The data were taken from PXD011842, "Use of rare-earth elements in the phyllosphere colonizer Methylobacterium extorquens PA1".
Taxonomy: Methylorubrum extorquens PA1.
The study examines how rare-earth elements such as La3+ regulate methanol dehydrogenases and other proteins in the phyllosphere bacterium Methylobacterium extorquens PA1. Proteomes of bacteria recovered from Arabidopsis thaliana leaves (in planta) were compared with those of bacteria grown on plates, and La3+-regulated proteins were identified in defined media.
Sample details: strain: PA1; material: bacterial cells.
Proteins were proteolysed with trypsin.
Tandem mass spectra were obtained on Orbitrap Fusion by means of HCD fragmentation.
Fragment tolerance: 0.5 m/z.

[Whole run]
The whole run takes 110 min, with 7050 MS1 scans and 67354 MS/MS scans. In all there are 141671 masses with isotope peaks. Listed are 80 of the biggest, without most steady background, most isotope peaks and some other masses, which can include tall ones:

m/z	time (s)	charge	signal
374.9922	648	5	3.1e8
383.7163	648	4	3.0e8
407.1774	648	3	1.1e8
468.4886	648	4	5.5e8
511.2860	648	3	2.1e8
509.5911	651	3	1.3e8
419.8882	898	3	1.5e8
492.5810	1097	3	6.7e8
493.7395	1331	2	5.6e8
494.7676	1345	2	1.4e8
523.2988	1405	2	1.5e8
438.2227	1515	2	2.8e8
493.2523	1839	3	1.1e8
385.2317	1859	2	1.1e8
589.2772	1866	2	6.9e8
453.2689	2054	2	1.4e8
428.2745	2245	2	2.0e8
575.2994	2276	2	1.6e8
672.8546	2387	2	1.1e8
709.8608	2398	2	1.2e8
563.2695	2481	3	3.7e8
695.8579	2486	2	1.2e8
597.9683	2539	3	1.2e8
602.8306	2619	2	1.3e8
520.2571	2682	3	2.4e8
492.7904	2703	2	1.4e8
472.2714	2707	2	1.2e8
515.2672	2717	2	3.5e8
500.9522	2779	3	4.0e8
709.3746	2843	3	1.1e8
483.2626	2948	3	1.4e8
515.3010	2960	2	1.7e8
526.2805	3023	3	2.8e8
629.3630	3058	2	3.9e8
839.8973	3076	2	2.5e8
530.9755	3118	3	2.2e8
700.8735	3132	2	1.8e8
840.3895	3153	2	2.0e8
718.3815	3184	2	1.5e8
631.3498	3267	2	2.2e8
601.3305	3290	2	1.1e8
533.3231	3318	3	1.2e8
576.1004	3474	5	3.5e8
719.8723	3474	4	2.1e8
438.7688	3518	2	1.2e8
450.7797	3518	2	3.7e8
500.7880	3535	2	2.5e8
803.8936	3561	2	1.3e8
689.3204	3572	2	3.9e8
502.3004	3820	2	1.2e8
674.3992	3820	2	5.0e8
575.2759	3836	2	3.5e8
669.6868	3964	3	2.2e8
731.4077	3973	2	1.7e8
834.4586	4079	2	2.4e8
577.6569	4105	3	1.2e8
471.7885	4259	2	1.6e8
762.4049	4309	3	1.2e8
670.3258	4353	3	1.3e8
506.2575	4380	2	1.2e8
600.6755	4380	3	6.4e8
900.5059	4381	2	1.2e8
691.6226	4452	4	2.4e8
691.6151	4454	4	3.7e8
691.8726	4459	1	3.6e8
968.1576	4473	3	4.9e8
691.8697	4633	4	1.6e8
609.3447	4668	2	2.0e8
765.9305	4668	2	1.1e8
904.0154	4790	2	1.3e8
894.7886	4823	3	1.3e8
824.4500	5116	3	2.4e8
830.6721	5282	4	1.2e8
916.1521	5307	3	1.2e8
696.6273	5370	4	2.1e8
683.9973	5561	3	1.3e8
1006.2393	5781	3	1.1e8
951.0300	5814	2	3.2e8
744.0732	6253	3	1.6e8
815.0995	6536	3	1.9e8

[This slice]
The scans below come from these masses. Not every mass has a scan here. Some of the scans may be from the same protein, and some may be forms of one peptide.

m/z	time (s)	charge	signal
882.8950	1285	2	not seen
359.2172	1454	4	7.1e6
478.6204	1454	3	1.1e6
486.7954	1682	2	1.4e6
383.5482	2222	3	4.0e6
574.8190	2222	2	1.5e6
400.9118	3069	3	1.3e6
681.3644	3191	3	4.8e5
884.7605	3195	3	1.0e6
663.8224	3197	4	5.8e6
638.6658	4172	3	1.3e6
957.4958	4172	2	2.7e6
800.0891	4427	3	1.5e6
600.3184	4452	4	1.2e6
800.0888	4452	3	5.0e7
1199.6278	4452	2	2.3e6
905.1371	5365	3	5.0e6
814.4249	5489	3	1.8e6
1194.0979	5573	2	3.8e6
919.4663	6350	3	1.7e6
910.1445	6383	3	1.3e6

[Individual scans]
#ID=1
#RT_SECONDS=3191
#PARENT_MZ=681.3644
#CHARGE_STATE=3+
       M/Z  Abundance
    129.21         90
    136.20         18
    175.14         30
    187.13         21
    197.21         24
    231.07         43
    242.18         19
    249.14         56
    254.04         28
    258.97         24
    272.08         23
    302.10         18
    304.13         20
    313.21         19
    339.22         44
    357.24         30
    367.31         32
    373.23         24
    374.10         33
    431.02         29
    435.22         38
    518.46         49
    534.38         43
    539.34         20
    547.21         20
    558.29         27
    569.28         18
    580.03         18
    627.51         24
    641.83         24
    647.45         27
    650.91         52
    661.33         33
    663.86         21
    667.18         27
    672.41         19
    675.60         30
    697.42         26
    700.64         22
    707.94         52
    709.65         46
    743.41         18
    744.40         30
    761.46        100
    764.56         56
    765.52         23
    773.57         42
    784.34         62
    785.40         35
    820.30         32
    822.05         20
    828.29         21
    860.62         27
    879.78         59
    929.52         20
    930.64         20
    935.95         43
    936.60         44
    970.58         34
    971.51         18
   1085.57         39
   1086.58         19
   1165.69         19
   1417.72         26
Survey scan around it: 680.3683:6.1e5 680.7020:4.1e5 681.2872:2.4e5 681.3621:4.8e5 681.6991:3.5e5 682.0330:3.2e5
Likeliest peptide: no peptide assigned

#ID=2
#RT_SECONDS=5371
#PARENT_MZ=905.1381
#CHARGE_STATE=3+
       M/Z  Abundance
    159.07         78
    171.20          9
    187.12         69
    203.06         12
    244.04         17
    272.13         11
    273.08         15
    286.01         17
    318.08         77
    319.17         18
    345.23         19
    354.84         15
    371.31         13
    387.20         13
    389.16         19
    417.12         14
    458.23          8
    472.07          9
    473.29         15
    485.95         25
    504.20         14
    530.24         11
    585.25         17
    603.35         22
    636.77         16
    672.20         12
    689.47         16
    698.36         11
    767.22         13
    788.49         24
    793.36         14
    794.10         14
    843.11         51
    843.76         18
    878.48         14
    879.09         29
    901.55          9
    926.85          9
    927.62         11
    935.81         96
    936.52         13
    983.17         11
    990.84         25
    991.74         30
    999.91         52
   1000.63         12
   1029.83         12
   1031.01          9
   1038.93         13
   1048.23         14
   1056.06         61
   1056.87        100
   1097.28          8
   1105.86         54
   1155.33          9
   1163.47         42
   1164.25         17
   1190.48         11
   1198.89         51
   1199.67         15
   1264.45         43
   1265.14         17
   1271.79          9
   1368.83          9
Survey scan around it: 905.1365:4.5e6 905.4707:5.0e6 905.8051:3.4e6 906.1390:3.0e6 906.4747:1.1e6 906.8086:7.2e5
Likeliest peptide: SVMADVLQNAVNEANQQIVTDKGLR [99%]
Source protein: Trigger factor (tig, A9W5F4, Methylorubrum extorquens)
Fragment annotation:
- a2, 159.07
- b2, 187.12
- b3, 318.08
- y3, 345.23
- b4, 389.16
- y4, 473.29
- b5, 504.20
- b6-H2O, 585.25
- b6, 603.35
- y12 2+, 672.20
- y6, 689.47
- b7-H2O, 698.36
- y7, 788.49
- y14 2+, 793.36
- y15 2+ or b16 2+, 843.11
- y16 2+, 878.48
- y8, 901.55
- y17 2+, 935.81
- y18 2+, 999.91
- y19 2+, 1056.06
- y20 2+, 1105.86
- y21 2+, 1163.47
- y22 2+, 1198.89
- y23 2+, 1264.45
- y11, 1271.79

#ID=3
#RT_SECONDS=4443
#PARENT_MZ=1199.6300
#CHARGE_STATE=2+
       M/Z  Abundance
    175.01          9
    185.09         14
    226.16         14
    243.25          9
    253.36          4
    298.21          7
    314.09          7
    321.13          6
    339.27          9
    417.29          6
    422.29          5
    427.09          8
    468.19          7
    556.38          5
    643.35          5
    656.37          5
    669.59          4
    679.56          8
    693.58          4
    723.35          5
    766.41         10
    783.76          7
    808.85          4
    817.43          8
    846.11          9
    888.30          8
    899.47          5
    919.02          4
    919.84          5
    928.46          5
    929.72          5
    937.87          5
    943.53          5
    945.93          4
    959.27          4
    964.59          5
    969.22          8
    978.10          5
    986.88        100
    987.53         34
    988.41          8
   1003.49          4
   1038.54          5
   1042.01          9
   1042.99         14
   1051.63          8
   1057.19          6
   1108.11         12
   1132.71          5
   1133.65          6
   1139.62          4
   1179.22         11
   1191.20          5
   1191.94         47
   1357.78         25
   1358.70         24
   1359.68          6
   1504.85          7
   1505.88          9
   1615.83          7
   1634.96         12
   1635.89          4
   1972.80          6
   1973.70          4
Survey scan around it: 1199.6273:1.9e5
Likeliest peptide: LALEPQIEFPKDEEQTIIER [98%]
Source protein: Trigger factor (tig, A9W5F4, Methylorubrum extorquens)
Fragment annotation:
- y1, 175.01
- b2, 185.09
- b3, 298.21
- y3, 417.29
- b4, 427.09
- y11 2+, 679.56
- y13 2+, 817.43
- y7, 888.30
- y15 2+, 937.87
- y16 2+, 986.88
- y17-H2O 2+, 1042.01
- y9, 1132.71
- y11, 1357.78
- y11 isotope, 1358.70
- y12, 1504.85
- y13-H2O, 1615.83

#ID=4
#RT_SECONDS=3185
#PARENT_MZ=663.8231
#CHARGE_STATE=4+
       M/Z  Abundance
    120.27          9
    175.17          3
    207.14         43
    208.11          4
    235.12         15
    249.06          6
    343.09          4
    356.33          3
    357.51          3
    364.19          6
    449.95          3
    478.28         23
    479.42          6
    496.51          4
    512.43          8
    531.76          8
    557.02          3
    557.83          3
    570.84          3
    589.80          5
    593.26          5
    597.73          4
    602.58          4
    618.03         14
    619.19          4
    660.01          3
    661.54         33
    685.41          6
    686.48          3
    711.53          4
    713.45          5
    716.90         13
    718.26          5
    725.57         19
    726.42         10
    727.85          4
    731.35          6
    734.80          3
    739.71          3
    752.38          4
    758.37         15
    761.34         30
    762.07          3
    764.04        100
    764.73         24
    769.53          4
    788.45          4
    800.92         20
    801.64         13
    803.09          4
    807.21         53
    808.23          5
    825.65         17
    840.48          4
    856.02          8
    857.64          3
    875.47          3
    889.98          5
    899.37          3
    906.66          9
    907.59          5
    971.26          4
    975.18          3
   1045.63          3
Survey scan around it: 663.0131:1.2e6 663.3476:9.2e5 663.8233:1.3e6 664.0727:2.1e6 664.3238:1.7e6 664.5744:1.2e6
Likeliest peptide: SFEPREEGAEAQSGDRVTIDFVGR [99%]
Source protein: Trigger factor (tig, A9W5F4, Methylorubrum extorquens)
Fragment annotation:
- imm. F, 120.27
- y1, 175.17
- a2, 207.14
- b2, 235.12
- b3, 364.19
- y4, 478.28
- y4 isotope, 479.42
- y11 2+, 618.03
- y12 2+, 661.54
- y13 2+, 725.57
- y14 2+, 761.34
- y21 3+, 764.04
- y22 3+ or y7, 807.21
- y15 2+, 825.65
- b7, 875.47
- y8, 906.66
- y8 isotope, 907.59
- y9-NH3, 1045.63

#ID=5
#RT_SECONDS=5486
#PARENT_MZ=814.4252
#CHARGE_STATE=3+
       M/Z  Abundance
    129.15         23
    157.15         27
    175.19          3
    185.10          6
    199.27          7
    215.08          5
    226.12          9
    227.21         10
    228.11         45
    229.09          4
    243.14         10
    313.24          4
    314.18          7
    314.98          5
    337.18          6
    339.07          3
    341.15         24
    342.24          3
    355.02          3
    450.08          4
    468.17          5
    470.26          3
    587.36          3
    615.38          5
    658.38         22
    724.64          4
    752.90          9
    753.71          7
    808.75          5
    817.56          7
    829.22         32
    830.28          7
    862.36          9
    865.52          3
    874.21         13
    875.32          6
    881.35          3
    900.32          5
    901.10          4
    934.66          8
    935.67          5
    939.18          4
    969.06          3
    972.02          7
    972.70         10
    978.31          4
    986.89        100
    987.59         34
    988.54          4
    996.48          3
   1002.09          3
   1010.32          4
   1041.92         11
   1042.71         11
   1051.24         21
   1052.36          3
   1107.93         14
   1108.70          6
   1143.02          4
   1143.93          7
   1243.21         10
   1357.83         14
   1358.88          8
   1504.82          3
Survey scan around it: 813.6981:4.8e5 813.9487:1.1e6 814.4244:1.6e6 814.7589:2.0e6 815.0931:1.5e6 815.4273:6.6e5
Likeliest peptide: (carb)-LALEPQIEFPKDEEQTIIER [40%]; else anything else [60%]
Source protein: Trigger factor (tig, A9W5F4, Methylorubrum extorquens), if the peptide is right
Fragment annotation:
- a1, 129.15
- b1, 157.15
- y1, 175.19
- b2, 228.11
- a3, 313.24
- b3, 341.15
- b4, 470.26
- y16 3+, 658.38
- y12 2+, 752.90
- y13 2+, 817.56
- y14 2+, 874.21
- y16 2+, 986.89
- y17-H2O 2+, 1041.92
- y17 2+, 1051.24
- y18 2+, 1107.93
- y19 2+, 1143.02
- y11, 1357.83
- y11 isotope, 1358.88
- y12, 1504.82

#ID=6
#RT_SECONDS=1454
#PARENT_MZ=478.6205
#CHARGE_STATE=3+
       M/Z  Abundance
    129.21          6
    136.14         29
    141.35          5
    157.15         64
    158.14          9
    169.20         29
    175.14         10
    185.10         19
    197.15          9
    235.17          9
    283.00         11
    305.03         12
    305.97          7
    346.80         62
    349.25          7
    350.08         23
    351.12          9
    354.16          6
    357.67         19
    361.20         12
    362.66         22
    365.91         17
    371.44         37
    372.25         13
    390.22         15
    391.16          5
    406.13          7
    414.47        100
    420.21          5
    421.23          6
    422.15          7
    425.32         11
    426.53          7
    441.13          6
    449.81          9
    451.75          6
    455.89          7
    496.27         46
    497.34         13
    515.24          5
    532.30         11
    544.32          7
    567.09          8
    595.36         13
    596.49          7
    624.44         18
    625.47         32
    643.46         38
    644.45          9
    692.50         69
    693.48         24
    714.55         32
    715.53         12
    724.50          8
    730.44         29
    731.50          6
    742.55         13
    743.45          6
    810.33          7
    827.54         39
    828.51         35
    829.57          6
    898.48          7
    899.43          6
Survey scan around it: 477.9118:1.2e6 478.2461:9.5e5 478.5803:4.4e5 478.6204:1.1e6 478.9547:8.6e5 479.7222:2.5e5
Likeliest peptide: GFRPGKVPVAHLR [99%]
Source protein: Trigger factor (tig, A9W5F4, Methylorubrum extorquens)
Fragment annotation:
- y1-H2O, 157.15
- y1, 175.14
- y6 2+, 346.80
- b3, 361.20
- y3, 425.32
- y4, 496.27
- b5, 515.24
- y5, 595.36
- b6-H2O, 625.47
- b6, 643.46
- b6 isotope, 644.45
- y6, 692.50
- y6 isotope, 693.48
- b7-H2O, 724.50
- b7, 742.55
- b7 isotope, 743.45

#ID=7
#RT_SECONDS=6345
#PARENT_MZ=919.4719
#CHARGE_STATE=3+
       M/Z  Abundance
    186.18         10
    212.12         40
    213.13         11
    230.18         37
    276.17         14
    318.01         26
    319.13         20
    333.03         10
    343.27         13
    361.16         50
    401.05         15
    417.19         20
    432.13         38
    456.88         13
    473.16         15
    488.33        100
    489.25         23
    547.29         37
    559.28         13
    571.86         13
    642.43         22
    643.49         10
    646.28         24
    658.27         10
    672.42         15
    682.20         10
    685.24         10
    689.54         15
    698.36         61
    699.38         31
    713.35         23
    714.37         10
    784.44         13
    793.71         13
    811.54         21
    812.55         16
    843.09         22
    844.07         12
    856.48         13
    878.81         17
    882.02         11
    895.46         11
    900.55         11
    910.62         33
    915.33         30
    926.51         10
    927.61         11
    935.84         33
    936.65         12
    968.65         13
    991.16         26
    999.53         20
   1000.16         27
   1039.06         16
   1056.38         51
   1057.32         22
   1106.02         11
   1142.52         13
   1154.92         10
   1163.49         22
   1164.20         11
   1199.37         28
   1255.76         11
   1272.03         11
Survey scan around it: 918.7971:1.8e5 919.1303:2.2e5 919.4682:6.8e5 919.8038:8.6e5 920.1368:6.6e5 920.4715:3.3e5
Against scan 2, the neutral mass is about 43.00 Da heavier. Shared peaks include that scan's y4, y6, y16 2+, y17 2+, y18 2+, y19 2+, y20 2+ and y21 2+. Moved by the same mass: scan 2's b2 to 230.18, b3 to 361.16, b4 to 432.13, b5 to 547.29, b6 to 646.28.
Likeliest peptide: (carb)-SVMADVLQNAVNEANQQIVTDKGLR [90%]
Source protein: Trigger factor (tig, A9W5F4, Methylorubrum extorquens)
Fragment annotation:
- b2-H2O, 212.12
- b2, 230.18
- b3, 361.16
- b4, 432.13
- y4, 473.16
- b5, 547.29
- b6, 646.28
- y6, 689.54
- y15 2+, 843.09
- y16 2+, 878.81
- y17 2+, 935.84
- y18 2+, 999.53
- y19 2+, 1056.38
- y20 2+, 1106.02
- b21 2+, 1142.52
- y21 2+, 1163.49

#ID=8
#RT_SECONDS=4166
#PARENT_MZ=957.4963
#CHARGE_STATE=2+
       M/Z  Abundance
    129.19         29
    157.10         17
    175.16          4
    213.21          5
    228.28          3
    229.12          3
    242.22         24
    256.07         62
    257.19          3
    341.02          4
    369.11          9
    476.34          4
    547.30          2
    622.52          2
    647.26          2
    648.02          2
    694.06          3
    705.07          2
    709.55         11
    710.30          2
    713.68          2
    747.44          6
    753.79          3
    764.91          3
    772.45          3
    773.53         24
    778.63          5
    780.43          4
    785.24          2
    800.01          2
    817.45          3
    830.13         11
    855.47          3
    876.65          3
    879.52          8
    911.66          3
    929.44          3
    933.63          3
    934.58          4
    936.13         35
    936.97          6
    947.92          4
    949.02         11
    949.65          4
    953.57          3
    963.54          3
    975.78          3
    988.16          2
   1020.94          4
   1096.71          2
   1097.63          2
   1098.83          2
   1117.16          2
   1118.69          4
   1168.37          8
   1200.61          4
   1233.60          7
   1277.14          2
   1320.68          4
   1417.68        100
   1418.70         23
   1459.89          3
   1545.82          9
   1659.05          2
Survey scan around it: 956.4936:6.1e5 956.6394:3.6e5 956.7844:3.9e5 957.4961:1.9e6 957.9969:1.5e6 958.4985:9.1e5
Likeliest peptide: (carb)-LVLKPSDEEVNETLER [85%]; else anything else [15%]
Source protein: Trigger factor (tig, A9W5F4, Methylorubrum extorquens)
Fragment annotation:
- a1, 129.19
- b1, 157.10
- y1, 175.16
- a2, 228.28
- b2, 256.07
- b3, 369.11
- y5, 647.26
- y12 2+, 709.55
- y13 2+, 773.53
- y14 2+, 830.13
- y15 2+, 879.52
- y9, 1118.69
- y10, 1233.60
- y11, 1320.68
- y12, 1417.68
- y12 isotope, 1418.70
- y13, 1545.82

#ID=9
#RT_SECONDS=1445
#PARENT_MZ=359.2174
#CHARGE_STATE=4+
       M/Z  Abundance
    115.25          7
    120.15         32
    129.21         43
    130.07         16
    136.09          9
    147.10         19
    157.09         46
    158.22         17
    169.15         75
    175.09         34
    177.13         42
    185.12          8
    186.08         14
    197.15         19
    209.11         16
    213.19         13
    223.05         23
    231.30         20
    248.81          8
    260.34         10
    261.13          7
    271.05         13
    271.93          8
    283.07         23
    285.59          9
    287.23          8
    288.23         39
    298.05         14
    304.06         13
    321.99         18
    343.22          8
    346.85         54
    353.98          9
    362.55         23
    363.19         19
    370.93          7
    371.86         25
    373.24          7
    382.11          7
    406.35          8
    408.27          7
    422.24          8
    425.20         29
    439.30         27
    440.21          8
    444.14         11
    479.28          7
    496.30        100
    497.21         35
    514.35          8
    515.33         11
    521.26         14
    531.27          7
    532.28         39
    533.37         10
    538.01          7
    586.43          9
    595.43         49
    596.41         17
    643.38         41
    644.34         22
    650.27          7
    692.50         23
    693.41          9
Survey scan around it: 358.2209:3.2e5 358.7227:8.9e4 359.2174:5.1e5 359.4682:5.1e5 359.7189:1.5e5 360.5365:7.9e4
The same neutral mass as scan 6, in a different charge state and at about the same time. The peaks in common include scan 6's b5, b6, y1, y3, y4, y5, y6 and y6 2+.
Likeliest peptide: GFRPGKVPVAHLR [99%]
Source protein: Trigger factor (tig, A9W5F4, Methylorubrum extorquens)
Fragment annotation:
- imm. F, 120.15
- y1-H2O, 157.09
- y1, 175.09
- a2, 177.13
- y2, 288.23
- b3-H2O, 343.22
- y6 2+, 346.85
- b7 2+, 371.86
- y3-NH3, 408.27
- y3, 425.20
- y4-NH3, 479.28
- y4, 496.30
- y4 isotope, 497.21
- b5, 515.33
- y5, 595.43
- y5 isotope, 596.41
- b6, 643.38
- b6 isotope, 644.34
- y6, 692.50
- y6 isotope, 693.41

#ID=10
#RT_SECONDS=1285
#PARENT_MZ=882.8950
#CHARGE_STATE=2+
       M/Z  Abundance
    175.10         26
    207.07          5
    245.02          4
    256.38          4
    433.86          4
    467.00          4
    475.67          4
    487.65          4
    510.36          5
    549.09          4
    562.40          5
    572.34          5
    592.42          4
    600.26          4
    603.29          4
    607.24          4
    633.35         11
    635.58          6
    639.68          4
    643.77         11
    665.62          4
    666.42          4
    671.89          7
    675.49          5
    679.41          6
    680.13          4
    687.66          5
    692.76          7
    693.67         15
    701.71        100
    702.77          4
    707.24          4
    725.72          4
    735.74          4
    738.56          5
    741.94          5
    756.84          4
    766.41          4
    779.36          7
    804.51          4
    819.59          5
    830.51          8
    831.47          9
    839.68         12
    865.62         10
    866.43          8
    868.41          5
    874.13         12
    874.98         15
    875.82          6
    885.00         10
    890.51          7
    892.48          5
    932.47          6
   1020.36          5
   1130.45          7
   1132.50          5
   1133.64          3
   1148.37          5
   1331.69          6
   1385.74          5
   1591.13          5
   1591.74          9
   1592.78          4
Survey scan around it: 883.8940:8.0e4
Likeliest peptide: SFEPREEGAEAQSGDR [99%]
Source protein: Trigger factor (tig, A9W5F4, Methylorubrum extorquens)
Fragment annotation:
- y1, 175.10
- a2, 207.07
- y10 2+, 510.36
- y5, 562.40
- b5-NH3, 600.26
- y6, 633.35
- y12-H2O 2+, 643.77
- y13 2+, 701.71
- y15-H2O 2+, 830.51
- y15 2+, 839.68
- prec-H2O 2+, 874.13
- y9, 890.51
- b8, 932.47
- y11-H2O, 1130.45
- b10, 1132.50
- b10 isotope, 1133.64
- b12, 1331.69

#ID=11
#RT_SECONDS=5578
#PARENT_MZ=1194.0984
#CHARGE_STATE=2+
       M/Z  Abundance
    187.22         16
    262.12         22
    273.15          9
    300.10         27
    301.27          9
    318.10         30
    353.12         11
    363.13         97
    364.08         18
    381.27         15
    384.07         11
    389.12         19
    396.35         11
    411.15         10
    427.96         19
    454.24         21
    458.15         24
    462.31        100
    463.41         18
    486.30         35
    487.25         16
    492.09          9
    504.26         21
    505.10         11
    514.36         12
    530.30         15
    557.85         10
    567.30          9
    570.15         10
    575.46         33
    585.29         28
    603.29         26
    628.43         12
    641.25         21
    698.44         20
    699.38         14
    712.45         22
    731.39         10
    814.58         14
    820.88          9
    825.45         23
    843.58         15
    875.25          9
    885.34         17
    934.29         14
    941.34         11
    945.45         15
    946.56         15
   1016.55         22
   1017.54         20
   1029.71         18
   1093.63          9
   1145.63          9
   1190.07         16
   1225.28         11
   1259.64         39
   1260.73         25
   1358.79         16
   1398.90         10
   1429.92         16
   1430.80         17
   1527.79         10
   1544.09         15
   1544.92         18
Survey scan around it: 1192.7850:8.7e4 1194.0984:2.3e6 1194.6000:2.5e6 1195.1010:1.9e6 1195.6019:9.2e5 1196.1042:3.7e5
Relative to scan 2, the neutral mass is about 326.21 Da lighter. Shared peaks include that scan's b2, b3, b4, b5 and b6. Moved by the same mass: scan 2's y6 to 363.13 (y3 here), y7 to 462.31 (y4 here), y8 to 575.46 (y5 here), y11 to 945.45 (y8 here).
Likeliest peptide: SVMADVLQNAVNEANQQIVTDK [99%]
Source protein: Trigger factor (tig, A9W5F4, Methylorubrum extorquens)
Fragment annotation:
- b2, 187.22
- y2, 262.12
- b3-H2O, 300.10
- b3, 318.10
- y3, 363.13
- y3 isotope, 364.08
- b4, 389.12
- y4, 462.31
- y4 isotope, 463.41
- b5-H2O, 486.30
- b5, 504.26
- y5, 575.46
- b6-H2O, 585.29
- b6, 603.29
- b7-H2O, 698.44
- y8, 945.45
- y9, 1016.55
- y10, 1145.63
- y11, 1259.64
- y11 isotope, 1260.73
- y12, 1358.79

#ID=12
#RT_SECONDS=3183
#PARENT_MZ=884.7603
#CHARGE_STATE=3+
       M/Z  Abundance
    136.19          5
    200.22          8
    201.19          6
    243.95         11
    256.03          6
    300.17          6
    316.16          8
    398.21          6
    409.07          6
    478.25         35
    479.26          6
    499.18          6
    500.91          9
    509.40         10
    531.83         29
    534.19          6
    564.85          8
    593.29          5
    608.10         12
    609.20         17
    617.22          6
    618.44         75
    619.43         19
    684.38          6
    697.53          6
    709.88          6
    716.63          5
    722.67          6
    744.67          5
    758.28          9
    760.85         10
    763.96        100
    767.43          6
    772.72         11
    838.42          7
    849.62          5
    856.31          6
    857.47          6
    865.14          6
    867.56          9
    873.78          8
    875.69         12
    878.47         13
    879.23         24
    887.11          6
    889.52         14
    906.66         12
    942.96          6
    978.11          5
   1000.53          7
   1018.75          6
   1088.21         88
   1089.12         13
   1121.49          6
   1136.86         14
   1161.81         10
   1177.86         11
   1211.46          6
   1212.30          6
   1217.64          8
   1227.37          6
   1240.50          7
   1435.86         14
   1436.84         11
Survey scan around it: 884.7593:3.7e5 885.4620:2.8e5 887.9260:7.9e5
Same neutral mass as scan 4, in a different charge state and at about the same time. Shared peaks include that scan's b7, y4, y8, y14 2+ and y21 3+.
Likeliest peptide: SFEPREEGAEAQSGDRVTIDFVGR [90%]
Source protein: Trigger factor (tig, A9W5F4, Methylorubrum extorquens)
Fragment annotation:
- y4, 478.25
- y4 isotope, 479.26
- y9 2+, 531.83
- b13 2+, 709.88
- y13-H2O 2+, 716.63
- y14 2+, 760.85
- y21 3+, 763.96
- b7-H2O, 857.47
- b16-H2O 2+, 865.14
- b7, 875.69
- prec-H2O 3+, 879.23
- y17 2+ or y8-NH3, 889.52
- y8, 906.66
- y19 2+, 1018.75
- b20 2+, 1088.21
- b21 2+, 1161.81
- y10, 1177.86
- b22 2+, 1211.46
- y11-NH3, 1217.64

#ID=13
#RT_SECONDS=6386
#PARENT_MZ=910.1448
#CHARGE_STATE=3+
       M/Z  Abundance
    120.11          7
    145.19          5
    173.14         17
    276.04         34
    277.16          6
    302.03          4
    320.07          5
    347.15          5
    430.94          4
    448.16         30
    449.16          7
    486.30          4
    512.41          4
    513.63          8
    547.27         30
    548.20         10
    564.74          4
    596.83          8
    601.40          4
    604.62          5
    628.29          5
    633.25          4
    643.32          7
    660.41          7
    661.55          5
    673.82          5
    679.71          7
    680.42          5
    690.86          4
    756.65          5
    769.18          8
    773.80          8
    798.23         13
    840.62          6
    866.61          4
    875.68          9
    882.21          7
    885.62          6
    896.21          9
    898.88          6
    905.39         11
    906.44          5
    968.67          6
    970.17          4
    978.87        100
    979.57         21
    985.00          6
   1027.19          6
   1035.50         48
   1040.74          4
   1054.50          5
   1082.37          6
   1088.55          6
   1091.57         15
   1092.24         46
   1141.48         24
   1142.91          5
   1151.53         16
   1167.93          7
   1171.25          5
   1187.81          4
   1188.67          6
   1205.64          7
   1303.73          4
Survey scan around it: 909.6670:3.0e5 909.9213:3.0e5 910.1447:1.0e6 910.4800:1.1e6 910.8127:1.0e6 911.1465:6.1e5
Likeliest peptide: (carb)-EFQVLLPANELEDRLNTELSNIK [40%]; else anything else [60%]
Source protein: Trigger factor (tig, A9W5F4, Methylorubrum extorquens), if the peptide is right
Fragment annotation:
- imm. F, 120.11
- a1, 145.19
- b1, 173.14
- b2, 320.07
- b3, 448.16
- b3 isotope, 449.16
- b4, 547.27
- b4 isotope, 548.20
- b5, 660.41
- y17 2+, 978.87
- y18 2+, 1035.50
- y19 2+, 1091.57
- y20 2+, 1141.48
- y10, 1187.81

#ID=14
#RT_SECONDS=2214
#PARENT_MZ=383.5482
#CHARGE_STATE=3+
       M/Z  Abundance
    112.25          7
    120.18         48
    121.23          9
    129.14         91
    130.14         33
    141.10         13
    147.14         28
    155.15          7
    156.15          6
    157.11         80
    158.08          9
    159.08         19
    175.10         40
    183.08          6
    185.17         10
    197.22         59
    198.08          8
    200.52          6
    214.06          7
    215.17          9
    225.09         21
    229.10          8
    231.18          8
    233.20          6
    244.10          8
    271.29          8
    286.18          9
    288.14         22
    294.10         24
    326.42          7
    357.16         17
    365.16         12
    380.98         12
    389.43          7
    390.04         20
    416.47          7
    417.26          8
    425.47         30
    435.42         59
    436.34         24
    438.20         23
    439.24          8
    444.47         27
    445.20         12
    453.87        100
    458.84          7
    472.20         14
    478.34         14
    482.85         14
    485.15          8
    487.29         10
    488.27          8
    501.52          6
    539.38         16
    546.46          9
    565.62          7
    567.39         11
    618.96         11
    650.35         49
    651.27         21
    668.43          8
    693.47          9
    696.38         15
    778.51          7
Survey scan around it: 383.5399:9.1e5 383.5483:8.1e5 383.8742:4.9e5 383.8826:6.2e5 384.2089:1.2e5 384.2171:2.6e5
Likeliest peptide: ALDAKGDLAFK [99%]
Source protein: Trigger factor (tig, A9W5F4, Methylorubrum extorquens)
Fragment annotation:
- imm. F, 120.18
- y1-H2O, 129.14
- y1, 147.14
- a2, 157.11
- y3 2+, 183.08
- b2, 185.17
- y2, 294.10
- y3, 365.16
- y7 2+, 390.04
- y8 2+, 425.47
- y4, 478.34
- y9 2+, 482.85
- y10 2+, 539.38
- y6, 650.35
- y6 isotope, 651.27
- y7, 778.51

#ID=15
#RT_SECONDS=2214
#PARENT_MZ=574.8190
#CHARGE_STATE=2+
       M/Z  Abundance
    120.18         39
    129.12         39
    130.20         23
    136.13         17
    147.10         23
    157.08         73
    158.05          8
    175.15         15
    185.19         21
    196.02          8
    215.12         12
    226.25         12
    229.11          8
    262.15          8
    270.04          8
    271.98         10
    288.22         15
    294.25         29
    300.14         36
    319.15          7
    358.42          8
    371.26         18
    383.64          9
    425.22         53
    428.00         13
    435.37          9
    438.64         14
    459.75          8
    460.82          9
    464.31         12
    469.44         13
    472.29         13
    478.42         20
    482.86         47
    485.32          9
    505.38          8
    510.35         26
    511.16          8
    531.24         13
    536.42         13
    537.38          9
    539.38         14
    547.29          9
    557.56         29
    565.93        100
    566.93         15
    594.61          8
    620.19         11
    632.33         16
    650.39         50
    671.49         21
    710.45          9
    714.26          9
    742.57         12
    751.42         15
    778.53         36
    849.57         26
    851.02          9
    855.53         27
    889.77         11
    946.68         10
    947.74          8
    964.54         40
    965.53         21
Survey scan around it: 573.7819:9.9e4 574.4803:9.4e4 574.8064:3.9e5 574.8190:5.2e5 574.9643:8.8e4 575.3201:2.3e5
Same neutral mass as scan 14, at another charge and at about the same time. Shared peaks include that scan's b2, y1, y2, y4, y6, y7, y8 2+ and y9 2+.
Likeliest peptide: ALDAKGDLAFK [99%]
Source protein: Trigger factor (tig, A9W5F4, Methylorubrum extorquens)
Fragment annotation:
- imm. F, 120.18
- y1-H2O, 129.12
- y1, 147.10
- a2, 157.08
- b2, 185.19
- y2, 294.25
- b3, 300.14
- b4, 371.26
- y8 2+, 425.22
- y4, 478.42
- y9 2+, 482.86
- b6-NH3 or y10 2+, 539.38
- prec-H2O 2+, 565.93
- y6, 650.39
- b7, 671.49
- y7, 778.53
- y8, 849.57
- b9, 855.53
- y9, 964.54
- y9 isotope, 965.53

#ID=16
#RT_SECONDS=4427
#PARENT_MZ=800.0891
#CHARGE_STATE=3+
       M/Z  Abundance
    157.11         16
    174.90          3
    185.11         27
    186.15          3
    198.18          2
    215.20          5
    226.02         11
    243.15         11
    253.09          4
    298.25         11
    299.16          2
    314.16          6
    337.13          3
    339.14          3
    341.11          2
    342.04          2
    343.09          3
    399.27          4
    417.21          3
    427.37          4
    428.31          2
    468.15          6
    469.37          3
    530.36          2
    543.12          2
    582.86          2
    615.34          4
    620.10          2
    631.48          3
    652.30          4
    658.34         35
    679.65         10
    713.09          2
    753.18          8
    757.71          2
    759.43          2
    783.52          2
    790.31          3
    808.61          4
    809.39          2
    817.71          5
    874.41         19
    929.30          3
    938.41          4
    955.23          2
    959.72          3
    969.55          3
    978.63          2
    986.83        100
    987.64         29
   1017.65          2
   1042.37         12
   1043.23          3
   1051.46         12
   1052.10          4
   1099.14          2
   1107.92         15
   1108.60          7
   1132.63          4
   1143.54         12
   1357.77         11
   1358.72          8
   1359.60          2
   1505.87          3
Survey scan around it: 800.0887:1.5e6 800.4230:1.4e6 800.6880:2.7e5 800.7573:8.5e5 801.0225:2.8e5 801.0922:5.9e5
Same neutral mass as scan 3, in a different charge state and at about the same time. The peaks in common include that scan's b3, b4, y3, y9, y11, y11 2+, y13 2+ and y16 2+.
Likeliest peptide: LALEPQIEFPKDEEQTIIER [99%]
Source protein: Trigger factor (tig, A9W5F4, Methylorubrum extorquens)
Fragment annotation:
- y1-H2O or a2, 157.11
- b2, 185.11
- b3, 298.25
- y3, 417.21
- b4, 427.37
- y4, 530.36
- y5, 631.48
- y16 3+, 658.34
- y11 2+, 679.65
- y12 2+, 753.18
- y6, 759.43
- y13-H2O 2+, 808.61
- y13 2+, 817.71
- y14 2+, 874.41
- y16 2+, 986.83
- y8, 1017.65
- y17-H2O 2+ or y17-NH3 2+, 1042.37
- y17 2+, 1051.46
- y18 2+, 1107.92
- y9, 1132.63
- y19 2+, 1143.54
- y11, 1357.77
- y11 isotope, 1358.72

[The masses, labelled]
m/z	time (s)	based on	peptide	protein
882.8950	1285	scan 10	SFEPREEGAEAQSGDR	tig
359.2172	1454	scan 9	GFRPGKVPVAHLR	tig
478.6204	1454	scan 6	GFRPGKVPVAHLR	tig
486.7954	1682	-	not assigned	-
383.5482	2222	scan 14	ALDAKGDLAFK	tig
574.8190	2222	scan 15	ALDAKGDLAFK	tig
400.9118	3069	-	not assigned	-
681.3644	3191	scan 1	not assigned	-
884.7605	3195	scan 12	SFEPREEGAEAQSGDRVTIDFVGR	tig
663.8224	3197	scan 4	SFEPREEGAEAQSGDRVTIDFVGR	tig
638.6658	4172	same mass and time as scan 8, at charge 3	(carb)-LVLKPSDEEVNETLER	tig
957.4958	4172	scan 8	(carb)-LVLKPSDEEVNETLER	tig
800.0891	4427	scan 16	LALEPQIEFPKDEEQTIIER	tig
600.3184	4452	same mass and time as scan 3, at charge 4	LALEPQIEFPKDEEQTIIER	tig
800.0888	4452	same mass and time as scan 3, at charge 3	LALEPQIEFPKDEEQTIIER	tig
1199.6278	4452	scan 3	LALEPQIEFPKDEEQTIIER	tig
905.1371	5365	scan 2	SVMADVLQNAVNEANQQIVTDKGLR	tig
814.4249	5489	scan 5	(carb)-LALEPQIEFPKDEEQTIIER (only a guess)	tig, if the peptide is right
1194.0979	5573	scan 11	SVMADVLQNAVNEANQQIVTDK	tig
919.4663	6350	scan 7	(carb)-SVMADVLQNAVNEANQQIVTDKGLR	tig
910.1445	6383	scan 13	(carb)-EFQVLLPANELEDRLNTELSNIK (only a guess)	tig, if the peptide is right

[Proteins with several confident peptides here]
- Scans 2, 3, 4, 6, 7, 8, 9, 10, 11, 12, 14, 15 and 16: 8 peptides of Trigger factor (tig, A9W5F4, Methylorubrum extorquens). These scans cover residues 43-55, 61-116, 138-153 and 160-183 of its 478 residues. Scans 5 and 13 may belong here too.